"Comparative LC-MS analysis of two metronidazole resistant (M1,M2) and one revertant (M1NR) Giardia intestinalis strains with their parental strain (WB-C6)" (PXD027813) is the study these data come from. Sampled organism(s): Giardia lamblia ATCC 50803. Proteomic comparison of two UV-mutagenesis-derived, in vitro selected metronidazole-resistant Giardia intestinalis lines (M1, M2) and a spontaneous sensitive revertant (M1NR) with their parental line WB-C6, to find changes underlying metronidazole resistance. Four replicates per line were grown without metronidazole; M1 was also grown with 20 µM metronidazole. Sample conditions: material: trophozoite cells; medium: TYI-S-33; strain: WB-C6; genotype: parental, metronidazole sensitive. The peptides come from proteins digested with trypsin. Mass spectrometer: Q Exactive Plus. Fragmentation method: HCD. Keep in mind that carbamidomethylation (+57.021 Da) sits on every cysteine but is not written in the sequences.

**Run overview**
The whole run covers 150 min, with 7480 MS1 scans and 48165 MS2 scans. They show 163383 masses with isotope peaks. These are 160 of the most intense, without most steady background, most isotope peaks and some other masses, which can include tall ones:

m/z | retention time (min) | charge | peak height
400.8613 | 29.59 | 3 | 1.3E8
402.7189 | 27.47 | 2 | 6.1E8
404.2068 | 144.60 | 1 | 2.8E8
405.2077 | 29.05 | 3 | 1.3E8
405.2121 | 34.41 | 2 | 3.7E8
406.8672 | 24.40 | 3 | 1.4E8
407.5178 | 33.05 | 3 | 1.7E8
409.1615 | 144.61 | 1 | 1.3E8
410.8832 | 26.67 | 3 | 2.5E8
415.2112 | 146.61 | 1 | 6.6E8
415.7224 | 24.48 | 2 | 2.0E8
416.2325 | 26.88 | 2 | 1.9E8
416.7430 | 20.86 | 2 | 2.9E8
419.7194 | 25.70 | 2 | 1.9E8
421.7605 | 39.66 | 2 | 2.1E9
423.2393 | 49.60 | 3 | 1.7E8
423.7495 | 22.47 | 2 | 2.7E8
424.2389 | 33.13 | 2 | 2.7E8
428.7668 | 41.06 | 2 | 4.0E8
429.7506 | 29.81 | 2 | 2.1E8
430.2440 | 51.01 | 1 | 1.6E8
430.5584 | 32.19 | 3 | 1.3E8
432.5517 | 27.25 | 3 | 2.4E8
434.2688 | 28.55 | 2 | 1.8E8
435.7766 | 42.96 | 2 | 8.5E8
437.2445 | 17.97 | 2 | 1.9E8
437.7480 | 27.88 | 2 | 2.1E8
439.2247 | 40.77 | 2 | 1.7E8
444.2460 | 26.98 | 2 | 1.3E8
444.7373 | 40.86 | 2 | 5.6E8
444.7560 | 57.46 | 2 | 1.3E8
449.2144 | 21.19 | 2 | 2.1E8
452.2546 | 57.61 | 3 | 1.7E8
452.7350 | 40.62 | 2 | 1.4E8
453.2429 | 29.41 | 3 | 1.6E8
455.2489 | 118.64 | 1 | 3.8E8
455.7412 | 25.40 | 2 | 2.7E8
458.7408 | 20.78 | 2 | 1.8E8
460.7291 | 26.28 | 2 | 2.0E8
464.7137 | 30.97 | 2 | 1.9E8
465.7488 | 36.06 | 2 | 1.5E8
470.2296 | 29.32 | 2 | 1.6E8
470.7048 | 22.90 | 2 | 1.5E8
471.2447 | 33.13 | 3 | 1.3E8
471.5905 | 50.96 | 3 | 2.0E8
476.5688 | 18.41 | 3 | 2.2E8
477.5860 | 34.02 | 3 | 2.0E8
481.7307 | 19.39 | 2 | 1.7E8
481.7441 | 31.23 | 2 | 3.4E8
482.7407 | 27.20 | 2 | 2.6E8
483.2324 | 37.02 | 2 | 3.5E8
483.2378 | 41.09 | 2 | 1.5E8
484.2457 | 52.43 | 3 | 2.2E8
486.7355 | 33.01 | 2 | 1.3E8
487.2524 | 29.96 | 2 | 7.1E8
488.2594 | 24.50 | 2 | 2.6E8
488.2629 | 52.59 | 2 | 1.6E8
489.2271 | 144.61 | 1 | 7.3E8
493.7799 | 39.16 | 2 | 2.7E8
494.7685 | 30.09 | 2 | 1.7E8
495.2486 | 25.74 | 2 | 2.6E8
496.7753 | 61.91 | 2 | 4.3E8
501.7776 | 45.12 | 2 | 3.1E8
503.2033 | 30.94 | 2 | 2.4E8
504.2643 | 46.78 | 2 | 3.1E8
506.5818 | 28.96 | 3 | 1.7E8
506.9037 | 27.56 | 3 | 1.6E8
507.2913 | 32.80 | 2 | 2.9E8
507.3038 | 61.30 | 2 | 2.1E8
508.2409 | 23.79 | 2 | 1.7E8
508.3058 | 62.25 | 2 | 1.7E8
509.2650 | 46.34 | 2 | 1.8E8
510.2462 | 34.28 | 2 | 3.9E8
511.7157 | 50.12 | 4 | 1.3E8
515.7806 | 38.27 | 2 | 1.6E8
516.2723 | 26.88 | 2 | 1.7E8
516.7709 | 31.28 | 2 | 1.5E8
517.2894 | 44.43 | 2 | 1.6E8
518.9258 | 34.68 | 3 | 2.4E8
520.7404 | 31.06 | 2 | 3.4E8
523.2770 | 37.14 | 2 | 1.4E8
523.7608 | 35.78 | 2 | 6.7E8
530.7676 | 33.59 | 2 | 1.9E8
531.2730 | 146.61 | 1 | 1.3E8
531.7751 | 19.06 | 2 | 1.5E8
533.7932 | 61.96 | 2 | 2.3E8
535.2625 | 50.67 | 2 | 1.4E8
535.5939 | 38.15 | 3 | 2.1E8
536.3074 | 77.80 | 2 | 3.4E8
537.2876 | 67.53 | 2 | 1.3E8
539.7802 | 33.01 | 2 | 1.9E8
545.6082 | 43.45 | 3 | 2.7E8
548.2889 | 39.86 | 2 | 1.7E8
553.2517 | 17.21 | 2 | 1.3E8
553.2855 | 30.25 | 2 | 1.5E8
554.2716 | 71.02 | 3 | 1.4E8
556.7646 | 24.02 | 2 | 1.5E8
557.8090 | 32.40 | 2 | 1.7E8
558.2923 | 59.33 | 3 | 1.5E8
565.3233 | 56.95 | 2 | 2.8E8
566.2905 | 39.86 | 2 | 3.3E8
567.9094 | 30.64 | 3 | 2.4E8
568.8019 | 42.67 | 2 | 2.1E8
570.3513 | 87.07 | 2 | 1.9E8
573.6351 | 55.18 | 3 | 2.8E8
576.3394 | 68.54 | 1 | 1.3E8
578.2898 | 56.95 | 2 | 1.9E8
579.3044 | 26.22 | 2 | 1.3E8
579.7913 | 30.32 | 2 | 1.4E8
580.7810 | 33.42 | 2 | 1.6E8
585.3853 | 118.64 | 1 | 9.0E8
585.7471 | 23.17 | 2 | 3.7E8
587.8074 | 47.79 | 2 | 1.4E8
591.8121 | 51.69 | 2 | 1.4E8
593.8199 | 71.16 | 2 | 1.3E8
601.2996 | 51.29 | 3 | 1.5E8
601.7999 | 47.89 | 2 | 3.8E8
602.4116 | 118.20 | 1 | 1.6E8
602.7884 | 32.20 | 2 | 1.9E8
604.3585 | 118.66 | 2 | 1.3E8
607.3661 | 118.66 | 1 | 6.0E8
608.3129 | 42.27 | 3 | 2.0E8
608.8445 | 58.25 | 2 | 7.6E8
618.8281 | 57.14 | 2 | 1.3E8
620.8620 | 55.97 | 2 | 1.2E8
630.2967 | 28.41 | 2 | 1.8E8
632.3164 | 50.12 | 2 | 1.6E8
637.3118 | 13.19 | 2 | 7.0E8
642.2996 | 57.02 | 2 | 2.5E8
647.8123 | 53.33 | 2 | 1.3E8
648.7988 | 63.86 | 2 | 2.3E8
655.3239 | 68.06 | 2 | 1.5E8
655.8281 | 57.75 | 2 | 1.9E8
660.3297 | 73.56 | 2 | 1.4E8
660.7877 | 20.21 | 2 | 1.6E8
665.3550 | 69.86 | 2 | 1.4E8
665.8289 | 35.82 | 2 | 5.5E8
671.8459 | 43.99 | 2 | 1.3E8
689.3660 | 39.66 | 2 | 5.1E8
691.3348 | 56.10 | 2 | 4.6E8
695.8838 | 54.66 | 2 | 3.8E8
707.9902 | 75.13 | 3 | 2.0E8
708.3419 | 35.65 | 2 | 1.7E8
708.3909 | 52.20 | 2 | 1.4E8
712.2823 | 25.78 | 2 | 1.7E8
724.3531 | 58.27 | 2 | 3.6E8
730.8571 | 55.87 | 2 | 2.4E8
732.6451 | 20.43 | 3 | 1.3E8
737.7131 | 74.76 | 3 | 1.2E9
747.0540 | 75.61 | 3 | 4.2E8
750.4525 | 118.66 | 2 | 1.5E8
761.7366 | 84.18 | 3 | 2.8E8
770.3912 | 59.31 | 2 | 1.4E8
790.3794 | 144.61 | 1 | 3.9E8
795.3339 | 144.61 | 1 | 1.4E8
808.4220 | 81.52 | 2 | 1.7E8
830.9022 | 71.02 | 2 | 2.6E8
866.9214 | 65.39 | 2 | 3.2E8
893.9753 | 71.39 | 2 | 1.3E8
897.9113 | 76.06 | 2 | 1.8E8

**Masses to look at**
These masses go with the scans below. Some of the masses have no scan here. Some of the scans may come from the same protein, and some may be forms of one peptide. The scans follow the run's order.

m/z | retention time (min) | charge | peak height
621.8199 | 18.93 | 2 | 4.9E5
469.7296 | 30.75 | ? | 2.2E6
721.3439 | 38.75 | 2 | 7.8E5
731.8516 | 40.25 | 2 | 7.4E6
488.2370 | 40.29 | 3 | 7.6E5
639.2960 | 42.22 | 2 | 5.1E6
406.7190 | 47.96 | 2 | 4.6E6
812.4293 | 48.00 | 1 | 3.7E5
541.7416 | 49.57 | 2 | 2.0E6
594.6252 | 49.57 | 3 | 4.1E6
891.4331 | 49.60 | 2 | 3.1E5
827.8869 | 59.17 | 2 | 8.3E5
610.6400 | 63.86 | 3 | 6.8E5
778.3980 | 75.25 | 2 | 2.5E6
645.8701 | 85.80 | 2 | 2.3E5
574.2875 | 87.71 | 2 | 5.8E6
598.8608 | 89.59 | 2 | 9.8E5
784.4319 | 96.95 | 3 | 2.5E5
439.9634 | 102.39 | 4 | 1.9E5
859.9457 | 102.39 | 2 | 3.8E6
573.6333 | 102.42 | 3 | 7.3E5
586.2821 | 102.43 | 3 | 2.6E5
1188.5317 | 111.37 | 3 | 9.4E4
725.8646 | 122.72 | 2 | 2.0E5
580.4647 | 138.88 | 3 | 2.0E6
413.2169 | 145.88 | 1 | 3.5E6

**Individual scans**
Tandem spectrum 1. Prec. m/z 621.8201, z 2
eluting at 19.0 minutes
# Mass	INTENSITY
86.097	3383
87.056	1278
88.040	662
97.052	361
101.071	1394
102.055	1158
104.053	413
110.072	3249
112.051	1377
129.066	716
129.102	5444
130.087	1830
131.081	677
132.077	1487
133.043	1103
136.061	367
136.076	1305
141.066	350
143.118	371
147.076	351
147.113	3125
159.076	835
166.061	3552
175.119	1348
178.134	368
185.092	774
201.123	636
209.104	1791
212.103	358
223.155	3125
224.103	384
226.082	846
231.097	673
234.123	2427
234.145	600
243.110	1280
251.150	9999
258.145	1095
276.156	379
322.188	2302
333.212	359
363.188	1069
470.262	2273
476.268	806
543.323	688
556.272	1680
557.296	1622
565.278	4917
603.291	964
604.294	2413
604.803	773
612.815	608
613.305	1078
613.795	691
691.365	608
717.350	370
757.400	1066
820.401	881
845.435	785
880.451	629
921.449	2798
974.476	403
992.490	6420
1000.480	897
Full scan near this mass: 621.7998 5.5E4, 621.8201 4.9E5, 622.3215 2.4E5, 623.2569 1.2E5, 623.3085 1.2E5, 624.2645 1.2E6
What each peak is: 251.150 [b2], 992.490 [y9], 129.102 [y1-H2O], 565.278 [y10++], 86.097 [imm L/I], 110.072 [imm H], 147.113 [y1], 223.155 [a2], 921.449 [y8], 322.188 [b3], 130.087 [y1-NH3], 209.104 [int(HA)], 556.272 [y10-H2O++], 101.071 [imm Q], 102.055 [imm E], 258.145 [y2-H2O], 613.305 [prec-NH3++], 363.188 [y3], 820.401 [y7], 476.268 [y4], 231.097 [int(TE)], 201.123 [int(LS)], 880.451 [b8], 612.815 [prec-H2O++], 691.365 [y6], 974.476 [y9-H2O], 276.156 [y2]
Proposed peptides:
  LHATESQLSEK (0.99)

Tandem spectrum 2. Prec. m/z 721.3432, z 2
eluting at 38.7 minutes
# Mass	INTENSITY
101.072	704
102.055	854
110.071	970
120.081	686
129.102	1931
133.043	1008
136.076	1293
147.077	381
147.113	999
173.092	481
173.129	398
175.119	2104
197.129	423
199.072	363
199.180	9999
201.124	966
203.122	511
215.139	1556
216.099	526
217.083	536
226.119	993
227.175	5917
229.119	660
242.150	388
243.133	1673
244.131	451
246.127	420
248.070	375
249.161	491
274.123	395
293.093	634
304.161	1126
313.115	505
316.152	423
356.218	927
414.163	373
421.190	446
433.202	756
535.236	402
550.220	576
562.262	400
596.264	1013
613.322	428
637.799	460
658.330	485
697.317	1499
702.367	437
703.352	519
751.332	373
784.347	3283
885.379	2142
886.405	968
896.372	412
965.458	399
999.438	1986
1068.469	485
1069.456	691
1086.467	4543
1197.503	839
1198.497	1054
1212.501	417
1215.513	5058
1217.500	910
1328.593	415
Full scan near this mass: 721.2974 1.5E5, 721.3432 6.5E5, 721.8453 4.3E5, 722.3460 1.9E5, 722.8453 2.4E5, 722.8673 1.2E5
What each peak is: 199.180 [a2], 227.175 [b2], 1215.513 [y10], 1086.467 [y9], 784.347 [y6], 175.119 [y1], 999.438 [y8], 243.133 [int(LE)], 215.139 [int(LE-CO)], 697.317 [y5], 136.076 [imm Y], 304.161 [y2], 1198.497 [y10-NH3], 596.264 [y4], 356.218 [b3], 102.055 [imm E], 1197.503 [y10-H2O], 433.202 [y3], 217.083 [int(ES)], 216.099 [int(NT)], 1068.469 [y9-H2O], 1328.593 [y11], 199.072 [int(ES-H2O)]
Proposed peptides:
  LLESNTSTYEER (0.99)

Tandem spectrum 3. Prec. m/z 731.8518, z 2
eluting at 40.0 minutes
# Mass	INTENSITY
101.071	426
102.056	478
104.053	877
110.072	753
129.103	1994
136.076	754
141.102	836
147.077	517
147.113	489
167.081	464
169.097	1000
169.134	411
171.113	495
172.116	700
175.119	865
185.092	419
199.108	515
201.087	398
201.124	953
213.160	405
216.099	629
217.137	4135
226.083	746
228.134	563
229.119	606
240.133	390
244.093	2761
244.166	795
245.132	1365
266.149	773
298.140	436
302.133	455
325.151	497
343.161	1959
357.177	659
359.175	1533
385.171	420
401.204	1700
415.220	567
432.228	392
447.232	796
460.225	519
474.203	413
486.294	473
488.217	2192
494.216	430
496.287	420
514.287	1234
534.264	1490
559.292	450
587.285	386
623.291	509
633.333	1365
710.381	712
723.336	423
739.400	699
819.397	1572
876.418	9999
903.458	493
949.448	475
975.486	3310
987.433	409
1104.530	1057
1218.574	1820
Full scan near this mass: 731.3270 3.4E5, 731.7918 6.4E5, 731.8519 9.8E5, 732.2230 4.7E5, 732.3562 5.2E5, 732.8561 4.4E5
What each peak is: 876.418 [y9], 217.137 [a2], 975.486 [y10], 244.093 [int(NE)], 488.217 [b4], 343.161 [int(NEV)], 1218.574 [y12], 819.397 [y8], 359.175 [b3], 534.264 [y5], 245.132 [b2], 633.333 [y6], 1104.530 [y11], 201.124 [int(EV-CO)], 104.053 [imm M], 175.119 [y1], 447.232 [y4], 226.083 [int(NE-H2O)], 357.177 [int(INE)], 216.099 [int(TN)], 229.119 [int(EV)], 228.134 [int(IN)], 460.225 [a4], 325.151 [int(NEV-H2O)], 102.056 [imm E], 559.292 [a5], 723.336 [prec-NH3++], 587.285 [b5]
Proposed peptides:
  MINEVGGEVSGTNR (0.99)

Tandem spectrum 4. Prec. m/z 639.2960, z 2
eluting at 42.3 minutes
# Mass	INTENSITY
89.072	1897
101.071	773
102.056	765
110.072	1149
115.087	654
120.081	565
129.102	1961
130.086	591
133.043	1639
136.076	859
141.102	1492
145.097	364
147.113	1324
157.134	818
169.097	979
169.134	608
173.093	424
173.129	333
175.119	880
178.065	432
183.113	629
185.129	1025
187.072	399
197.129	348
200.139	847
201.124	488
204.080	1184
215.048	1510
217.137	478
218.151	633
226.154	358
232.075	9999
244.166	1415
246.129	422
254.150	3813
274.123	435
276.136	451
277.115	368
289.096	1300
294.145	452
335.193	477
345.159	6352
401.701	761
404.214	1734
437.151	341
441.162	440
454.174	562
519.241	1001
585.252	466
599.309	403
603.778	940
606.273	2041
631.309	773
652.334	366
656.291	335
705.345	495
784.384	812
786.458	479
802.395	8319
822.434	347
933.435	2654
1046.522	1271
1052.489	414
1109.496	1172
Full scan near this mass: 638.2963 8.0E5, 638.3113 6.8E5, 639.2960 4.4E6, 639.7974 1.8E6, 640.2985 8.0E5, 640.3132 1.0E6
What each peak is: 232.075 [b2], 802.395 [y8], 345.159 [b3], 933.435 [y9], 606.273 [y6], 129.102 [y1-H2O], 404.214 [y4], 133.043 [imm C(cam)], 147.113 [y1], 1046.522 [y10], 204.080 [a2], 519.241 [y5], 603.778 [y11++], 200.139 [y2-H2O], 784.384 [y8-H2O], 102.056 [imm E], 401.701 [y8++], 218.151 [y2], 169.134 [int(PV-CO)], 130.086 [y1-NH3], 705.345 [y7], 201.124 [y2-NH3], 585.252 [int(PVSN[Deamidated]GE)], 274.123 [int(CI)], 246.129 [int(CI-CO)], 187.072 [int(GE)], 197.129 [int(PV)]
Proposed peptides:
  ACIMPVSN[Deamidated]GEAK (0.99)

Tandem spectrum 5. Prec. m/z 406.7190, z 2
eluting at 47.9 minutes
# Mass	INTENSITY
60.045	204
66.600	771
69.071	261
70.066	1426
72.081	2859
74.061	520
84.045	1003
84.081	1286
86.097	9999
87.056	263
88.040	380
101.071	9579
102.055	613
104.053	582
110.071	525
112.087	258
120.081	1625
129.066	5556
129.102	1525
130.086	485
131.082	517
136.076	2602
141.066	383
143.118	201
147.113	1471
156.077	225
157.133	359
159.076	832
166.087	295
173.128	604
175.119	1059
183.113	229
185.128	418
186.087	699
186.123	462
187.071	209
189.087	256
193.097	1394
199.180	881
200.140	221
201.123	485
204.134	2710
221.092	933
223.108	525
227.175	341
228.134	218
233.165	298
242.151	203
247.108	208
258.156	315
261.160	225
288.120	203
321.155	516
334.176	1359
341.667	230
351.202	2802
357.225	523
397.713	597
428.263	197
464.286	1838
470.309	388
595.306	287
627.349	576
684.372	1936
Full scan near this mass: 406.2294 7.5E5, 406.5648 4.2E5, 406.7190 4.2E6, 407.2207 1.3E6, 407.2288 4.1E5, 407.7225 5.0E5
What each peak is: 86.097 [imm L/I], 101.071 [a2], 129.066 [b2], 351.202 [y3], 204.134 [y2], 136.076 [imm Y], 684.372 [y6], 464.286 [y4], 120.081 [imm F], 129.102 [y1-H2O], 147.113 [y1], 193.097 [int(GY-CO)], 334.176 [y3-NH3], 84.081 [imm K-NH3], 221.092 [int(GY)], 186.087 [b3], 397.713 [prec-H2O++], 627.349 [y5], 130.086 [y1-NH3], 186.123 [y2-H2O], 233.165 [int(LF-CO)], 261.160 [int(LF)]
Proposed peptides:
  GAGYLFGK (0.99)

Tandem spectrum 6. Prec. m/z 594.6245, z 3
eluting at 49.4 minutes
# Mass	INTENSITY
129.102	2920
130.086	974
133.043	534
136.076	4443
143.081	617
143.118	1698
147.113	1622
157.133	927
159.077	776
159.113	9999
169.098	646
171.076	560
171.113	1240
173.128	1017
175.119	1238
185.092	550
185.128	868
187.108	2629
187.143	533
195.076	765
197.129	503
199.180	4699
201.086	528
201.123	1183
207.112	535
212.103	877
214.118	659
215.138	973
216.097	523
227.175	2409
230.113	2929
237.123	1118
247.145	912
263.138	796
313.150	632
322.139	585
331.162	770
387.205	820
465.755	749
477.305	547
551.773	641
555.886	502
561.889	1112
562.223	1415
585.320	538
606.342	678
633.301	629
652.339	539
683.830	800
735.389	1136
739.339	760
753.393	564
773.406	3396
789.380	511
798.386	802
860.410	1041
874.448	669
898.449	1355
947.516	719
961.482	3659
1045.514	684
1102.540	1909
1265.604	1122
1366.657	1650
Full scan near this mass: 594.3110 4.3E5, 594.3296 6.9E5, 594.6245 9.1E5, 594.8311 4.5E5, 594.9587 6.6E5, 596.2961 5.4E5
What each peak is: 159.113 [a2], 136.076 [imm Y], 129.102 [y1-H2O], 187.108 [b2], 1102.540 [y9], 1366.657 [y11], 147.113 [y1], 898.449 [y7], 735.389 [y6], 1265.604 [y10], 130.086 [y1-NH3], 798.386 [y13++], 683.830 [y11++], 331.162 [int(TQT)], 739.339 [y12-NH3++], 1045.514 [y8], 606.342 [y5], 169.098 [b2-H2O], 551.773 [y9++], 313.150 [int(TQT-H2O)], 633.301 [y10++], 322.139 [int(TYG)], 477.305 [y4], 789.380 [y13-H2O++]
Proposed peptides:
  SVTQTYGFYEETTKK (0.99)

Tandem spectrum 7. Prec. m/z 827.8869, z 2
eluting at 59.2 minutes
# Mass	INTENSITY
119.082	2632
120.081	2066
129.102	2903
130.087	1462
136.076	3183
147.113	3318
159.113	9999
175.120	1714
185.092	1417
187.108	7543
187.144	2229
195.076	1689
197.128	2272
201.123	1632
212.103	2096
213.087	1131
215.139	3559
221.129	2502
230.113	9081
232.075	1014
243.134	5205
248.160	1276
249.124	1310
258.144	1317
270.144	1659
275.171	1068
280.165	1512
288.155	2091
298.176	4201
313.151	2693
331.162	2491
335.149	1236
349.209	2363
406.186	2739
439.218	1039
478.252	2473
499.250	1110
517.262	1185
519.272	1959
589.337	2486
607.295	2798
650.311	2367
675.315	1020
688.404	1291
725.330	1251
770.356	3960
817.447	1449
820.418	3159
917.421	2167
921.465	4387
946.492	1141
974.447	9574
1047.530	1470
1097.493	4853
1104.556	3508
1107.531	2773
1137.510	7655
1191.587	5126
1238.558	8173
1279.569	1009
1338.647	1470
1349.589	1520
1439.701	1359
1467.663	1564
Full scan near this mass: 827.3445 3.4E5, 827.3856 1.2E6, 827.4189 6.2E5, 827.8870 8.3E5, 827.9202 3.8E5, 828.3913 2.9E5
What each peak is: 159.113 [a2], 974.447 [y8], 230.113 [int(TQ)], 1238.558 [y10], 1137.510 [y9], 187.108 [b2], 770.356 [y6], 147.113 [y1], 136.076 [imm Y], 129.102 [y1-H2O], 607.295 [y5], 313.151 [int(TQT-H2O)], 331.162 [int(TQT)], 478.252 [y4], 349.209 [y3], 917.421 [y7], 212.103 [int(TQ-H2O)], 288.155 [b3], 120.081 [imm F], 270.144 [b3-H2O], 201.123 [int(VT)], 1467.663 [y12], 1349.589 [y11-NH3], 130.087 [y1-NH3], 248.160 [y2], 725.330 [y12-H2O++], 517.262 [b5], 499.250 [b5-H2O]
Proposed peptides:
  SVTQTYGFYEETTK via the M+1 peak (0.99)

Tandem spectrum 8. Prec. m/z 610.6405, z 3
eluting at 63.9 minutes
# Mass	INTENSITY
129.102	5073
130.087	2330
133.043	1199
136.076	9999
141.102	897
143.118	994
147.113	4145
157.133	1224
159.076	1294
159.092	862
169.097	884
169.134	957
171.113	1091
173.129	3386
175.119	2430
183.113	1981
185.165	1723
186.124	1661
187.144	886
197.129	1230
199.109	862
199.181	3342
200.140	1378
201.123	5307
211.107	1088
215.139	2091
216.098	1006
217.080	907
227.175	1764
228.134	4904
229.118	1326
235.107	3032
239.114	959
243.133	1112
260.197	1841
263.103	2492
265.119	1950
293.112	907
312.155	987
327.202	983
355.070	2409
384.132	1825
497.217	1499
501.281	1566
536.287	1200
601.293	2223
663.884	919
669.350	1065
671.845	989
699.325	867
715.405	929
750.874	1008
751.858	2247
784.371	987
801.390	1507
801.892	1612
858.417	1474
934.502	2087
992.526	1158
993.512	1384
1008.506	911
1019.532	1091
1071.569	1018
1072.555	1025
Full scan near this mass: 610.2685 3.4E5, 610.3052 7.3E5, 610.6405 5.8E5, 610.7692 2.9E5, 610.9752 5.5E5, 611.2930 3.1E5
What each peak is: 129.102 [y1-H2O], 228.134 [b2], 147.113 [y1], 130.087 [y1-NH3], 751.858 [y13++], 934.502 [y8], 260.197 [y2], 801.892 [y14++ isotope], 801.390 [y14++], 858.417 [y15++], 200.140 [a2], 536.287 [y9++], 133.043 [imm C(cam)], 211.107 [b2-NH3], 1071.569 [y9], 671.845 [y12++], 327.202 [b3]
Proposed peptides:
  INVCGDVHGQFQDVIK via the M+1 peak (0.99)

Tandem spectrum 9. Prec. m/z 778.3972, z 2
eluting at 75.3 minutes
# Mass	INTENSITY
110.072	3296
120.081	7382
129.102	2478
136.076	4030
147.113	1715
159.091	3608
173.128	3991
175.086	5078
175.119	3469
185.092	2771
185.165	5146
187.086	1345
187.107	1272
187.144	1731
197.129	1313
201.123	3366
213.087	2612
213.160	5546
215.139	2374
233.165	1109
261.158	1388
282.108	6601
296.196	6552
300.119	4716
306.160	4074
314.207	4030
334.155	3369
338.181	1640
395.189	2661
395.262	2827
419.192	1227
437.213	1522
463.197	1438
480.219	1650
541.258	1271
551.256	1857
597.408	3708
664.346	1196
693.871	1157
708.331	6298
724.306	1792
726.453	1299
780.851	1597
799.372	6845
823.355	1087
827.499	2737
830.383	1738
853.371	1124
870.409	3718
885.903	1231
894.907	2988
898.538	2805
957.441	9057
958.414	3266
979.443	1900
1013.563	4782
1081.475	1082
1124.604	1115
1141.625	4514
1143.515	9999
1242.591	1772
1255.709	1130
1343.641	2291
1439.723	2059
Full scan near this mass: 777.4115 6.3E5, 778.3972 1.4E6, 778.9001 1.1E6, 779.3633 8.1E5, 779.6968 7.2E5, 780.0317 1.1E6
What each peak is: 1143.515 [y9], 957.441 [y8], 799.372 [y6], 296.196 [b3-H2O], 213.160 [b2], 185.165 [a2], 136.076 [imm Y], 314.207 [b3], 870.409 [y7], 159.091 [imm W], 175.119 [y1], 395.262 [b4-H2O], 1343.641 [y11], 1242.591 [y10], 338.181 [y2]
Proposed peptides:
  LVTVWSAPNYSYR (0.99)

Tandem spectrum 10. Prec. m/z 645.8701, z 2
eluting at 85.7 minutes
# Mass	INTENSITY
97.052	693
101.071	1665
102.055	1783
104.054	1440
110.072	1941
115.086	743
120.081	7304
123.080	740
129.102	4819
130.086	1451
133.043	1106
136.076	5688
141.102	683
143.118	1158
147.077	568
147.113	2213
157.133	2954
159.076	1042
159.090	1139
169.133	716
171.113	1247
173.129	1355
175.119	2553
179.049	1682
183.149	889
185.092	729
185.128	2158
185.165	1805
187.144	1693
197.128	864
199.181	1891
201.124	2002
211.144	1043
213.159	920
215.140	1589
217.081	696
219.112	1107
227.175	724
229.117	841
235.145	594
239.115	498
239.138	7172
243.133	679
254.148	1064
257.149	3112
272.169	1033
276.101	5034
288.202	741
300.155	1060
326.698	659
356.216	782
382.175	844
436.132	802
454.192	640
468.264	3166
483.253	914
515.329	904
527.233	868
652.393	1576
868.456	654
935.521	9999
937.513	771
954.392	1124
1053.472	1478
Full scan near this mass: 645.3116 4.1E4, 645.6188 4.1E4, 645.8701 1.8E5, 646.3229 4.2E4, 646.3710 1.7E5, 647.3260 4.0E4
What each peak is: 935.521 [y7], 239.138 [b2-H2O], 468.264 [y7++], 257.149 [b2], 175.119 [y1], 110.072 [imm H], 101.071 [imm Q], 652.393 [y5], 159.090 [imm W], 515.329 [y4], 356.216 [b3], 288.202 [y2], 326.698 [y5++]
Proposed peptides:
  [Acetyl]-TIVPWHVQLR (0.99)

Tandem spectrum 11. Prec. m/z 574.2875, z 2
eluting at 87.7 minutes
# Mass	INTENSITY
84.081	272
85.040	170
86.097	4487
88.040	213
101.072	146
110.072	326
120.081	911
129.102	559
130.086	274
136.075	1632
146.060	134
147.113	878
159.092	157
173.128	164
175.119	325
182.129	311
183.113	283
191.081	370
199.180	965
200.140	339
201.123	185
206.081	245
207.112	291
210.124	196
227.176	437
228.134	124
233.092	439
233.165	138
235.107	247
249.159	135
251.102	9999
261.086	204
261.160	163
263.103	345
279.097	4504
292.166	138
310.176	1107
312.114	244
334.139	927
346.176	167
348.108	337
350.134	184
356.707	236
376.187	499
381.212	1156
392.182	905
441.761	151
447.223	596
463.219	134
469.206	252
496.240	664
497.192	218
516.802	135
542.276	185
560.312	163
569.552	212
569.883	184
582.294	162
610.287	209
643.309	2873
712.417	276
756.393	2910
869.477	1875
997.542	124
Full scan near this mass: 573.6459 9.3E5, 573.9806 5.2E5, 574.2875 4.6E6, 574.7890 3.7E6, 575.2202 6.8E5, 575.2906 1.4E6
What each peak is: 251.102 [a2], 279.097 [b2], 86.097 [imm L/I], 756.393 [y6], 643.309 [y5], 869.477 [y7], 136.075 [imm Y], 381.212 [y3], 310.176 [y2], 199.180 [int(LI-CO)], 334.139 [int(FDA)], 120.081 [imm F], 392.182 [b3], 147.113 [y1], 496.240 [y4], 447.223 [int(IFDA)], 129.102 [y1-H2O], 376.187 [int(IFD)], 227.176 [int(LI)], 263.103 [int(FD)], 207.112 [int(AY-CO)], 130.086 [y1-NH3], 84.081 [imm K-NH3], 235.107 [int(AY)], 88.040 [a1], 261.086 [b2-H2O], 350.134 [int(DAY)], 261.160 [int(IF)], 233.165 [int(IF-CO)], 292.166 [y2-H2O]
Proposed peptides:
  DYLIFDAYK (0.99)

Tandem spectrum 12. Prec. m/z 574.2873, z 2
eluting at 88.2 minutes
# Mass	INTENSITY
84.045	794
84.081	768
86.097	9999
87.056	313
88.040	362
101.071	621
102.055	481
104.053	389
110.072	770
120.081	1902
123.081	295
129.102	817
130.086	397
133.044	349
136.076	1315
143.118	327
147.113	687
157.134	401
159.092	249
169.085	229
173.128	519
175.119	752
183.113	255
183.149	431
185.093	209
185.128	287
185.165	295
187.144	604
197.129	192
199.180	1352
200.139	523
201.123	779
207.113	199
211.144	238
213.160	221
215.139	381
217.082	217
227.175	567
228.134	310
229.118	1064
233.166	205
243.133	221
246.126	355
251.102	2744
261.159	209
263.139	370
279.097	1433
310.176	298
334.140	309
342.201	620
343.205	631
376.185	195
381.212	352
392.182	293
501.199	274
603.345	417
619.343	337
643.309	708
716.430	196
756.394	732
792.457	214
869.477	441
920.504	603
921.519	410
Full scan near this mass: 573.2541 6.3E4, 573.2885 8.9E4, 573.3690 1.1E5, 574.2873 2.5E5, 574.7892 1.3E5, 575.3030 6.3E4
The same precursor as scan 11. The peaks in common include that scan's b2, b3, y1, y2, y3, y5, y6 and y7.
What each peak is: 86.097 [imm L/I], 251.102 [a2], 120.081 [imm F], 279.097 [b2], 199.180 [int(LI-CO)], 136.076 [imm Y], 129.102 [y1-H2O], 84.081 [imm K-NH3], 756.394 [y6], 643.309 [y5], 147.113 [y1], 227.175 [int(LI)], 869.477 [y7], 130.086 [y1-NH3], 88.040 [a1], 381.212 [y3], 334.140 [int(FDA)], 310.176 [y2], 392.182 [b3], 261.159 [int(IF)], 233.166 [int(IF-CO)], 376.185 [int(IFD)]
Proposed peptides:
  DYLIFDAYK (0.99)

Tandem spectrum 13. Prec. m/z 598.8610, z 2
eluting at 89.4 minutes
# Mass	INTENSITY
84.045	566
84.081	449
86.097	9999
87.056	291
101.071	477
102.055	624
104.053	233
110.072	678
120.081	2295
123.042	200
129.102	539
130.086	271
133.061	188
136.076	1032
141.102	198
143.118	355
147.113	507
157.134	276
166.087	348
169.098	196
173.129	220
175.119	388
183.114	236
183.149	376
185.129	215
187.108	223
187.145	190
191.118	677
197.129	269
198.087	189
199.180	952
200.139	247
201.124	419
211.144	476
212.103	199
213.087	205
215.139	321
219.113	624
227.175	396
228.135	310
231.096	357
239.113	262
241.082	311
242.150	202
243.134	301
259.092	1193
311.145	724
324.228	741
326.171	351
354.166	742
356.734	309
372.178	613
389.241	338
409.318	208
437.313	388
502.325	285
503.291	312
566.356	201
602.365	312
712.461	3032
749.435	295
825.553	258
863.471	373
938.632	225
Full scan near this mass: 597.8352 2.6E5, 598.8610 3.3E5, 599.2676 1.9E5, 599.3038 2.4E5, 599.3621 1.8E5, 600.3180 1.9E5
What each peak is: 86.097 [imm L/I], 712.461 [y6], 259.092 [b2], 199.180 [int(LI-CO)], 354.166 [b3-H2O], 324.228 [int(LIP)], 102.055 [a1], 372.178 [b3], 84.045 [imm E-H2O], 129.102 [y1-H2O], 147.113 [y1], 211.144 [int(IP)], 84.081 [imm K-NH3], 227.175 [int(LI)], 437.313 [int(LIPL)], 183.149 [int(IP-CO)], 231.096 [a2], 389.241 [y3], 215.139 [int(EL-CO)], 241.082 [b2-H2O], 356.734 [y6++], 243.134 [int(EL)], 502.325 [y4], 130.086 [y1-NH3], 825.553 [y7], 938.632 [y8], 566.356 [int(PLLIE)]
Proposed peptides:
  EELIPLLIEK (0.50)
  EEIIPLLIEK (0.50)
Another precursor seems to contribute: AFLNFVTNLR (2+), giving 175.119 [y1], 219.113 [b2], 503.291 [y4], 602.365 [y5], 749.435 [y6], 863.471 [y7]

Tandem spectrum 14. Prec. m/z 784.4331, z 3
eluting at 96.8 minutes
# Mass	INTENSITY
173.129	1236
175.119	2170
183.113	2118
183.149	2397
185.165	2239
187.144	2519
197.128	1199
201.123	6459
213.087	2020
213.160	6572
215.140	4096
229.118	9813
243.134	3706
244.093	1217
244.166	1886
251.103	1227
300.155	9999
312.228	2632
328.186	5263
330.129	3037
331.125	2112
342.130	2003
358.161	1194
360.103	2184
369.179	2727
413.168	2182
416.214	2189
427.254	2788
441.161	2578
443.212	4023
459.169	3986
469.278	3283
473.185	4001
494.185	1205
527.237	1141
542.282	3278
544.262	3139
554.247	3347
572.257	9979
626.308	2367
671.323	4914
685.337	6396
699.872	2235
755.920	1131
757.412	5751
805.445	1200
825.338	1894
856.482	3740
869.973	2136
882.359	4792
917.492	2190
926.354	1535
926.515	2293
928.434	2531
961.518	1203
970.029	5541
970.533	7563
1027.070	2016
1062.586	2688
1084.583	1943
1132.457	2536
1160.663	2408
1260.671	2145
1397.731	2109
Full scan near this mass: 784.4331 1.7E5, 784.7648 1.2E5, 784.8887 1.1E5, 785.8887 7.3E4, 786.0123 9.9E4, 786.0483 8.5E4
What each peak is: 300.155 [b3], 229.118 [b2], 970.533 [y17++ isotope], 201.123 [a2], 970.029 [y17++], 926.515 [y16++], 917.492 [y16-H2O++], 1260.671 [y11], 869.973 [y15++], 1397.731 [y12], 961.518 [y17-NH3++], 805.445 [y14++], 755.920 [y13++]
Proposed peptides:
  LDALSLEVLHTQQELQTATLK (0.90)

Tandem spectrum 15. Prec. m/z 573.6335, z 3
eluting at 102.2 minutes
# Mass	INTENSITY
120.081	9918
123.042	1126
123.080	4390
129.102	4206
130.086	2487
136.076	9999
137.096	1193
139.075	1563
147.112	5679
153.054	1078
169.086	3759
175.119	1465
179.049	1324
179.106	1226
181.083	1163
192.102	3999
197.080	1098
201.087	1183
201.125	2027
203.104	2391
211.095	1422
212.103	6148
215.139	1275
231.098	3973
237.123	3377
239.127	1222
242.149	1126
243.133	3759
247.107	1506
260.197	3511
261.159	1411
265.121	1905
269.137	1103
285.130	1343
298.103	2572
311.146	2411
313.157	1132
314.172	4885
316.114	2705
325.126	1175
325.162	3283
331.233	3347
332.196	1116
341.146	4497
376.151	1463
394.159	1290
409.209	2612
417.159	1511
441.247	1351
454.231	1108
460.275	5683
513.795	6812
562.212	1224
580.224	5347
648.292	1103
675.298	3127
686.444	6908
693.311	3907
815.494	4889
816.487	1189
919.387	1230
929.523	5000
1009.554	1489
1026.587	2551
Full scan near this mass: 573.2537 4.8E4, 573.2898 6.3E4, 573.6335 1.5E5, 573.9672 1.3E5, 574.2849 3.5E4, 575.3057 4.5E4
What each peak is: 136.076 [imm Y], 686.444 [y6], 513.795 [y9++], 212.103 [int(PN)], 460.275 [y4], 147.112 [y1], 580.224 [b5], 929.523 [y8], 815.494 [y7], 314.172 [int(LEA)], 341.146 [int(PNE)], 129.102 [y1-H2O], 231.098 [int(TE)], 693.311 [b6], 243.133 [int(EL)], 260.197 [y2], 237.123 [a2], 331.233 [y3], 675.298 [b6-H2O], 316.114 [int(EAD)], 298.103 [int(EAD-H2O)], 1026.587 [y9], 130.086 [y1-NH3], 203.104 [int(TE-CO)], 265.121 [b2], 417.159 [int(TEAD)], 247.107 [b2-H2O], 1009.554 [y9-NH3], 376.151 [b3-H2O], 394.159 [b3], 215.139 [int(EL-CO)], 562.212 [b5-H2O], 201.087 [int(EA)], 454.231 [int(LPNE)]
Proposed peptides:
  YTEADLPNELLEAIK (0.99)

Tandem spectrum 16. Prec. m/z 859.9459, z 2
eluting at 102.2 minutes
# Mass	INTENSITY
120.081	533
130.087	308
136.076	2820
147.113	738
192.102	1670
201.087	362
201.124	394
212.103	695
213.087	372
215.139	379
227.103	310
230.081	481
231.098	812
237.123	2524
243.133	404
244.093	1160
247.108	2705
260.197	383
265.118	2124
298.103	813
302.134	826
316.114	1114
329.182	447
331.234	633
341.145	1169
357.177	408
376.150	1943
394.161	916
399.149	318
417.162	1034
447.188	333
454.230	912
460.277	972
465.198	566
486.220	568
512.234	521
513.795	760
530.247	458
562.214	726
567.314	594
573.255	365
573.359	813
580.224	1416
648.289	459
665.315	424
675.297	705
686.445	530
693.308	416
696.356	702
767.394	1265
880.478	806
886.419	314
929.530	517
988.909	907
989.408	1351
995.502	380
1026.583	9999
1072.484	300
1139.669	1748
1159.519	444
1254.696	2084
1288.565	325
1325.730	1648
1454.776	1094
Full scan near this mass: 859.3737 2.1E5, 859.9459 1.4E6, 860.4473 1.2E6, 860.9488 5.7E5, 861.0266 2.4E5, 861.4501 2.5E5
Same neutral mass as scan 15, in a different charge state and at about the same time. Shared peaks include scan 15's y1, y2, y3, y4, y6, y8, y9 and y9++.
What each peak is: 1026.583 [y9], 136.076 [imm Y], 247.108 [b2-H2O], 237.123 [a2], 265.118 [b2], 1254.696 [y11], 376.150 [b3-H2O], 1139.669 [y10], 1325.730 [y12], 580.224 [b5], 341.145 [int(PNE)], 244.093 [int(NE)], 316.114 [int(EAD)], 1454.776 [y13], 417.162 [int(TEAD)], 460.277 [y4], 394.161 [b3], 454.230 [int(LPNE)], 302.134 [int(TEA)], 298.103 [int(EAD-H2O)], 573.359 [y5], 231.098 [int(TE)], 513.795 [y9++], 147.113 [y1], 562.214 [b5-H2O], 675.297 [b6-H2O], 696.356 [int(PNELLE)], 212.103 [int(PN)], 331.234 [y3], 567.314 [int(PNELL)], 465.198 [b4], 686.445 [y6], 929.530 [y8], 665.315 [a6], 693.308 [b6], 357.177 [int(NEL)], 243.133 [int(EL)], 260.197 [y2], 215.139 [int(EL-CO)], 213.087 [int(TE-H2O)], 201.087 [int(EA)], 447.188 [b4-H2O], 130.087 [y1-NH3]
Proposed peptides:
  YTEADLPNELLEAIK (0.99)

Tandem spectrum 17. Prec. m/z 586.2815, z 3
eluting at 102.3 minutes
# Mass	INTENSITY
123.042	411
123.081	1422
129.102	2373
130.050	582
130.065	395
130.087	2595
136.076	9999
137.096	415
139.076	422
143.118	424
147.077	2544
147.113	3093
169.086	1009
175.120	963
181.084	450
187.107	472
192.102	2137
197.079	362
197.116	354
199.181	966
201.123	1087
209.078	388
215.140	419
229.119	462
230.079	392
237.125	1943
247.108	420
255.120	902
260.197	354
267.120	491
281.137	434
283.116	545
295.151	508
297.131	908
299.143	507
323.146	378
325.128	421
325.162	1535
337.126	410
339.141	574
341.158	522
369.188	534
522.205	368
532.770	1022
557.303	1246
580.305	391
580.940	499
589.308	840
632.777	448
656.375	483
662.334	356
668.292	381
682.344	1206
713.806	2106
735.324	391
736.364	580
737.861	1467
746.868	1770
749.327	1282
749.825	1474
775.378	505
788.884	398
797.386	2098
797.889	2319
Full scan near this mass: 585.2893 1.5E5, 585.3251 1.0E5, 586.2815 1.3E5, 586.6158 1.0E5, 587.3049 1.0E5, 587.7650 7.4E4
Against scan 15, the neutral mass is about 37.94 Da heavier. The peaks in common include that scan's y1 and y2. Shifted by that mass, divided by the ion's charge: scan 15's y9++ to 532.770.
What each peak is: 136.076 [imm Y], 147.113 [y1], 130.087 [y1-NH3], 129.102 [y1-H2O], 797.889 [y14++ isotope], 797.386 [y14++], 237.125 [a2], 746.868 [y13++], 737.861 [y13-H2O++], 682.344 [y12++], 201.123 [int(DL-CO)], 532.770 [y9++], 589.308 [y10++], 229.119 [int(DL)], 247.108 [b2-H2O], 788.884 [y14-NH3++], 580.305 [y10-H2O++], 260.197 [y2]
Proposed peptides:
  YTEADLPNELLEAIK with a calcium ion in place of two protons (+37.947 Da); the site is not settled (0.90)

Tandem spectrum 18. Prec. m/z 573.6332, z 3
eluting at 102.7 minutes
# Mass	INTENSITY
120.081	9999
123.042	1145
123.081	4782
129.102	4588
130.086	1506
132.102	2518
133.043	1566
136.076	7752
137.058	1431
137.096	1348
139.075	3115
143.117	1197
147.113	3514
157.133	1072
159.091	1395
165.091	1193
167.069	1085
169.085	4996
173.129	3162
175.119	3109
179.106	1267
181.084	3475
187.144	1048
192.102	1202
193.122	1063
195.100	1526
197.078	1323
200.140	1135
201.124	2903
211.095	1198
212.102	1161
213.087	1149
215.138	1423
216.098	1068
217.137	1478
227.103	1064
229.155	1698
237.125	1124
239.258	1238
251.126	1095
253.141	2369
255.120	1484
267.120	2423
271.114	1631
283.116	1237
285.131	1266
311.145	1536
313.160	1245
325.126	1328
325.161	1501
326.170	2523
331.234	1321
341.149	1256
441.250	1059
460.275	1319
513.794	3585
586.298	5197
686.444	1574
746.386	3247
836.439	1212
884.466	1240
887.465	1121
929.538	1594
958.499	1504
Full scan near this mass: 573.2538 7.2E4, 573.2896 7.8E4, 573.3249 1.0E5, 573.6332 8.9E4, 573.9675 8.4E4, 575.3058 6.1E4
The same neutral mass as scan 16, in a different charge state and at about the same time. The peaks in common include that scan's y1, y3, y4, y6, y8 and y9++.
What each peak is: 136.076 [imm Y], 129.102 [y1-H2O], 513.794 [y9++], 147.113 [y1], 929.538 [y8], 686.444 [y6], 130.086 [y1-NH3], 331.234 [y3], 460.275 [y4], 237.125 [a2]
Proposed peptides:
  YTEADLPNELLEAIK (0.90)

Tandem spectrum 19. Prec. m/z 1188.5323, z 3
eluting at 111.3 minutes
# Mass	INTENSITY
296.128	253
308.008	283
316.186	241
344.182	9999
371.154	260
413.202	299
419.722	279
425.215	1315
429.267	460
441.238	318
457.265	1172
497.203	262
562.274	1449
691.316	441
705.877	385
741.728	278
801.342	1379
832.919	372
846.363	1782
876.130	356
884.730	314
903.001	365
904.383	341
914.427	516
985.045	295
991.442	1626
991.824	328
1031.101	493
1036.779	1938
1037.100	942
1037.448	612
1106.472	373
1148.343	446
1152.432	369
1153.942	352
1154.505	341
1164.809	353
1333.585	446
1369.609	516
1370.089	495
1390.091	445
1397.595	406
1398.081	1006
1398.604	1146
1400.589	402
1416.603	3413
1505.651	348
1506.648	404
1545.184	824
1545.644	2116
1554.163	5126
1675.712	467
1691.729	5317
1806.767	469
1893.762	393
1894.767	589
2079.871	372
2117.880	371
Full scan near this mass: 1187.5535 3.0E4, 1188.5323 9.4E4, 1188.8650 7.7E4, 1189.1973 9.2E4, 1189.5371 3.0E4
What each peak is: 344.182 [b3], 1691.729 [y13], 1554.163 [y26++], 1416.603 [y11-H2O], 1545.644 [y26-NH3++], 846.363 [y13++], 991.442 [y7], 562.274 [y4], 425.215 [y3], 457.265 [b4], 1545.184 [y26-H2O++], 1894.767 [y15 isotope], 1806.767 [y14], 1333.585 [y10], 691.316 [y5], 1397.595 [y23++], 1893.762 [y15], 1106.472 [y8], 2079.871 [y16], 1505.651 [y25++], 371.154 [int(PSEG)], 316.186 [a3]
Proposed peptides:
  TIEIPSEGPFADLNWSDPCTNLDNWEHSYR (0.90)

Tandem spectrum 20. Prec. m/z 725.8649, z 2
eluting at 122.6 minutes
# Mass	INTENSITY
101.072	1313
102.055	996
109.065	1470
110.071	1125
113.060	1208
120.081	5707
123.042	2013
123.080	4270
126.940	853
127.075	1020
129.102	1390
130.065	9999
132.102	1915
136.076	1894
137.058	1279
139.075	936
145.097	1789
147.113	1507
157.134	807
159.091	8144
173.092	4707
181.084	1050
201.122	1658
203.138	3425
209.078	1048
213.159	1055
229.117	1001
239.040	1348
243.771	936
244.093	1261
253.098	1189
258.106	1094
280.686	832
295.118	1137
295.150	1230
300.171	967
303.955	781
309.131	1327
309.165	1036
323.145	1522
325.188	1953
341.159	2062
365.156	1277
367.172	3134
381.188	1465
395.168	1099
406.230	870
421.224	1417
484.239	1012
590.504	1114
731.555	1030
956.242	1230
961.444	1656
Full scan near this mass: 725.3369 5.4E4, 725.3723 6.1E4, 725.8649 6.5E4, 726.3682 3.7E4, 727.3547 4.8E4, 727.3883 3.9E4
What each peak is: none
Proposed peptides: no reliable match

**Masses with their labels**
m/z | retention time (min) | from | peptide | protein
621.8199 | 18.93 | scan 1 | LHATESQLSEK | Coiled-coil protein (A0A644F1Y2)
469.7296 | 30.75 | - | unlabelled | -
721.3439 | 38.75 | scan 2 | LLESNTSTYEER | Coiled-coil protein (A0A644F1Y2)
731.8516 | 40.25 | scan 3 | MINEVGGEVSGTNR | Serine/threonine-protein phosphatase (A8B747)
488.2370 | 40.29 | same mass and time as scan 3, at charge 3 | MINEVGGEVSGTNR | Serine/threonine-protein phosphatase (A8B747)
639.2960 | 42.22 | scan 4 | ACIMPVSN[Deamidated]GEAK | Serine/threonine-protein phosphatase (A8B747)
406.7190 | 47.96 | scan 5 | GAGYLFGK | Serine/threonine-protein phosphatase (A8B747)
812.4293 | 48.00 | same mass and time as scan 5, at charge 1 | GAGYLFGK | Serine/threonine-protein phosphatase (A8B747)
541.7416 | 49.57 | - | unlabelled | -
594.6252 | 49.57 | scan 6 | SVTQTYGFYEETTKK | Serine/threonine-protein phosphatase (A8B747)
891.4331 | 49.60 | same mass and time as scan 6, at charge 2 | SVTQTYGFYEETTKK | Serine/threonine-protein phosphatase (A8B747)
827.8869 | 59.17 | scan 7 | SVTQTYGFYEETTK via the M+1 peak | Serine/threonine-protein phosphatase (A8B747)
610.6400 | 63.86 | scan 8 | INVCGDVHGQFQDVIK via the M+1 peak | Serine/threonine-protein phosphatase (A8B747)
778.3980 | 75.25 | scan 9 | LVTVWSAPNYSYR | Serine/threonine-protein phosphatase (A8B747)
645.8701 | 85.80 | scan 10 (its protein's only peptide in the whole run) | [Acetyl]-TIVPWHVQLR | Diphthamide-ammonia ligase (D3KGX6) (rests on one peptide)
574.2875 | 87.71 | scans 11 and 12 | DYLIFDAYK | Serine/threonine-protein phosphatase (A8B747)
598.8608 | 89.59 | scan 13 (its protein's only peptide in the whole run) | EELIPLLIEK (I or L uncertain) | Ankyrin repeat protein 2 (A8BCR1) (rests on one peptide)
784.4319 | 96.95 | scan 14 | LDALSLEVLHTQQELQTATLK | Coiled-coil protein (A0A644F1Y2)
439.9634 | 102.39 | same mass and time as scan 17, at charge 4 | YTEADLPNELLEAIK, carrying a calcium ion in place of two protons (+37.947 Da) at an undetermined site | Serine/threonine-protein phosphatase (A8B747)
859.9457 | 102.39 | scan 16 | YTEADLPNELLEAIK | Serine/threonine-protein phosphatase (A8B747)
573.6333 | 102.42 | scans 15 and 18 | YTEADLPNELLEAIK | Serine/threonine-protein phosphatase (A8B747)
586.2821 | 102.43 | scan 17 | YTEADLPNELLEAIK + a calcium ion in place of two protons (+37.947 Da) (site open) | Serine/threonine-protein phosphatase (A8B747)
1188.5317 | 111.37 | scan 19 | TIEIPSEGPFADLNWSDPCTNLDNWEHSYR | Serine/threonine-protein phosphatase (A8B747)
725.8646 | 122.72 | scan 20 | unlabelled | -
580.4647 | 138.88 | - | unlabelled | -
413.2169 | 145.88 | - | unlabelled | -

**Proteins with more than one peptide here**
- Scans 1, 2 and 14: 3 peptides of Coiled-coil protein (GL50803_0021662, A0A644F1Y2). These scans cover residues 355-366, 381-401 and 409-419 of its 1920 residues.
- Scans 3, 4, 5, 6, 7, 8, 9, 11, 12, 15, 16, 17, 18 and 19: 10 peptides of Serine/threonine-protein phosphatase (GL50803_0015214, A8B747). These scans cover residues 46-75, 118-132, 182-219, 253-265 and 270-305 of its 308 residues.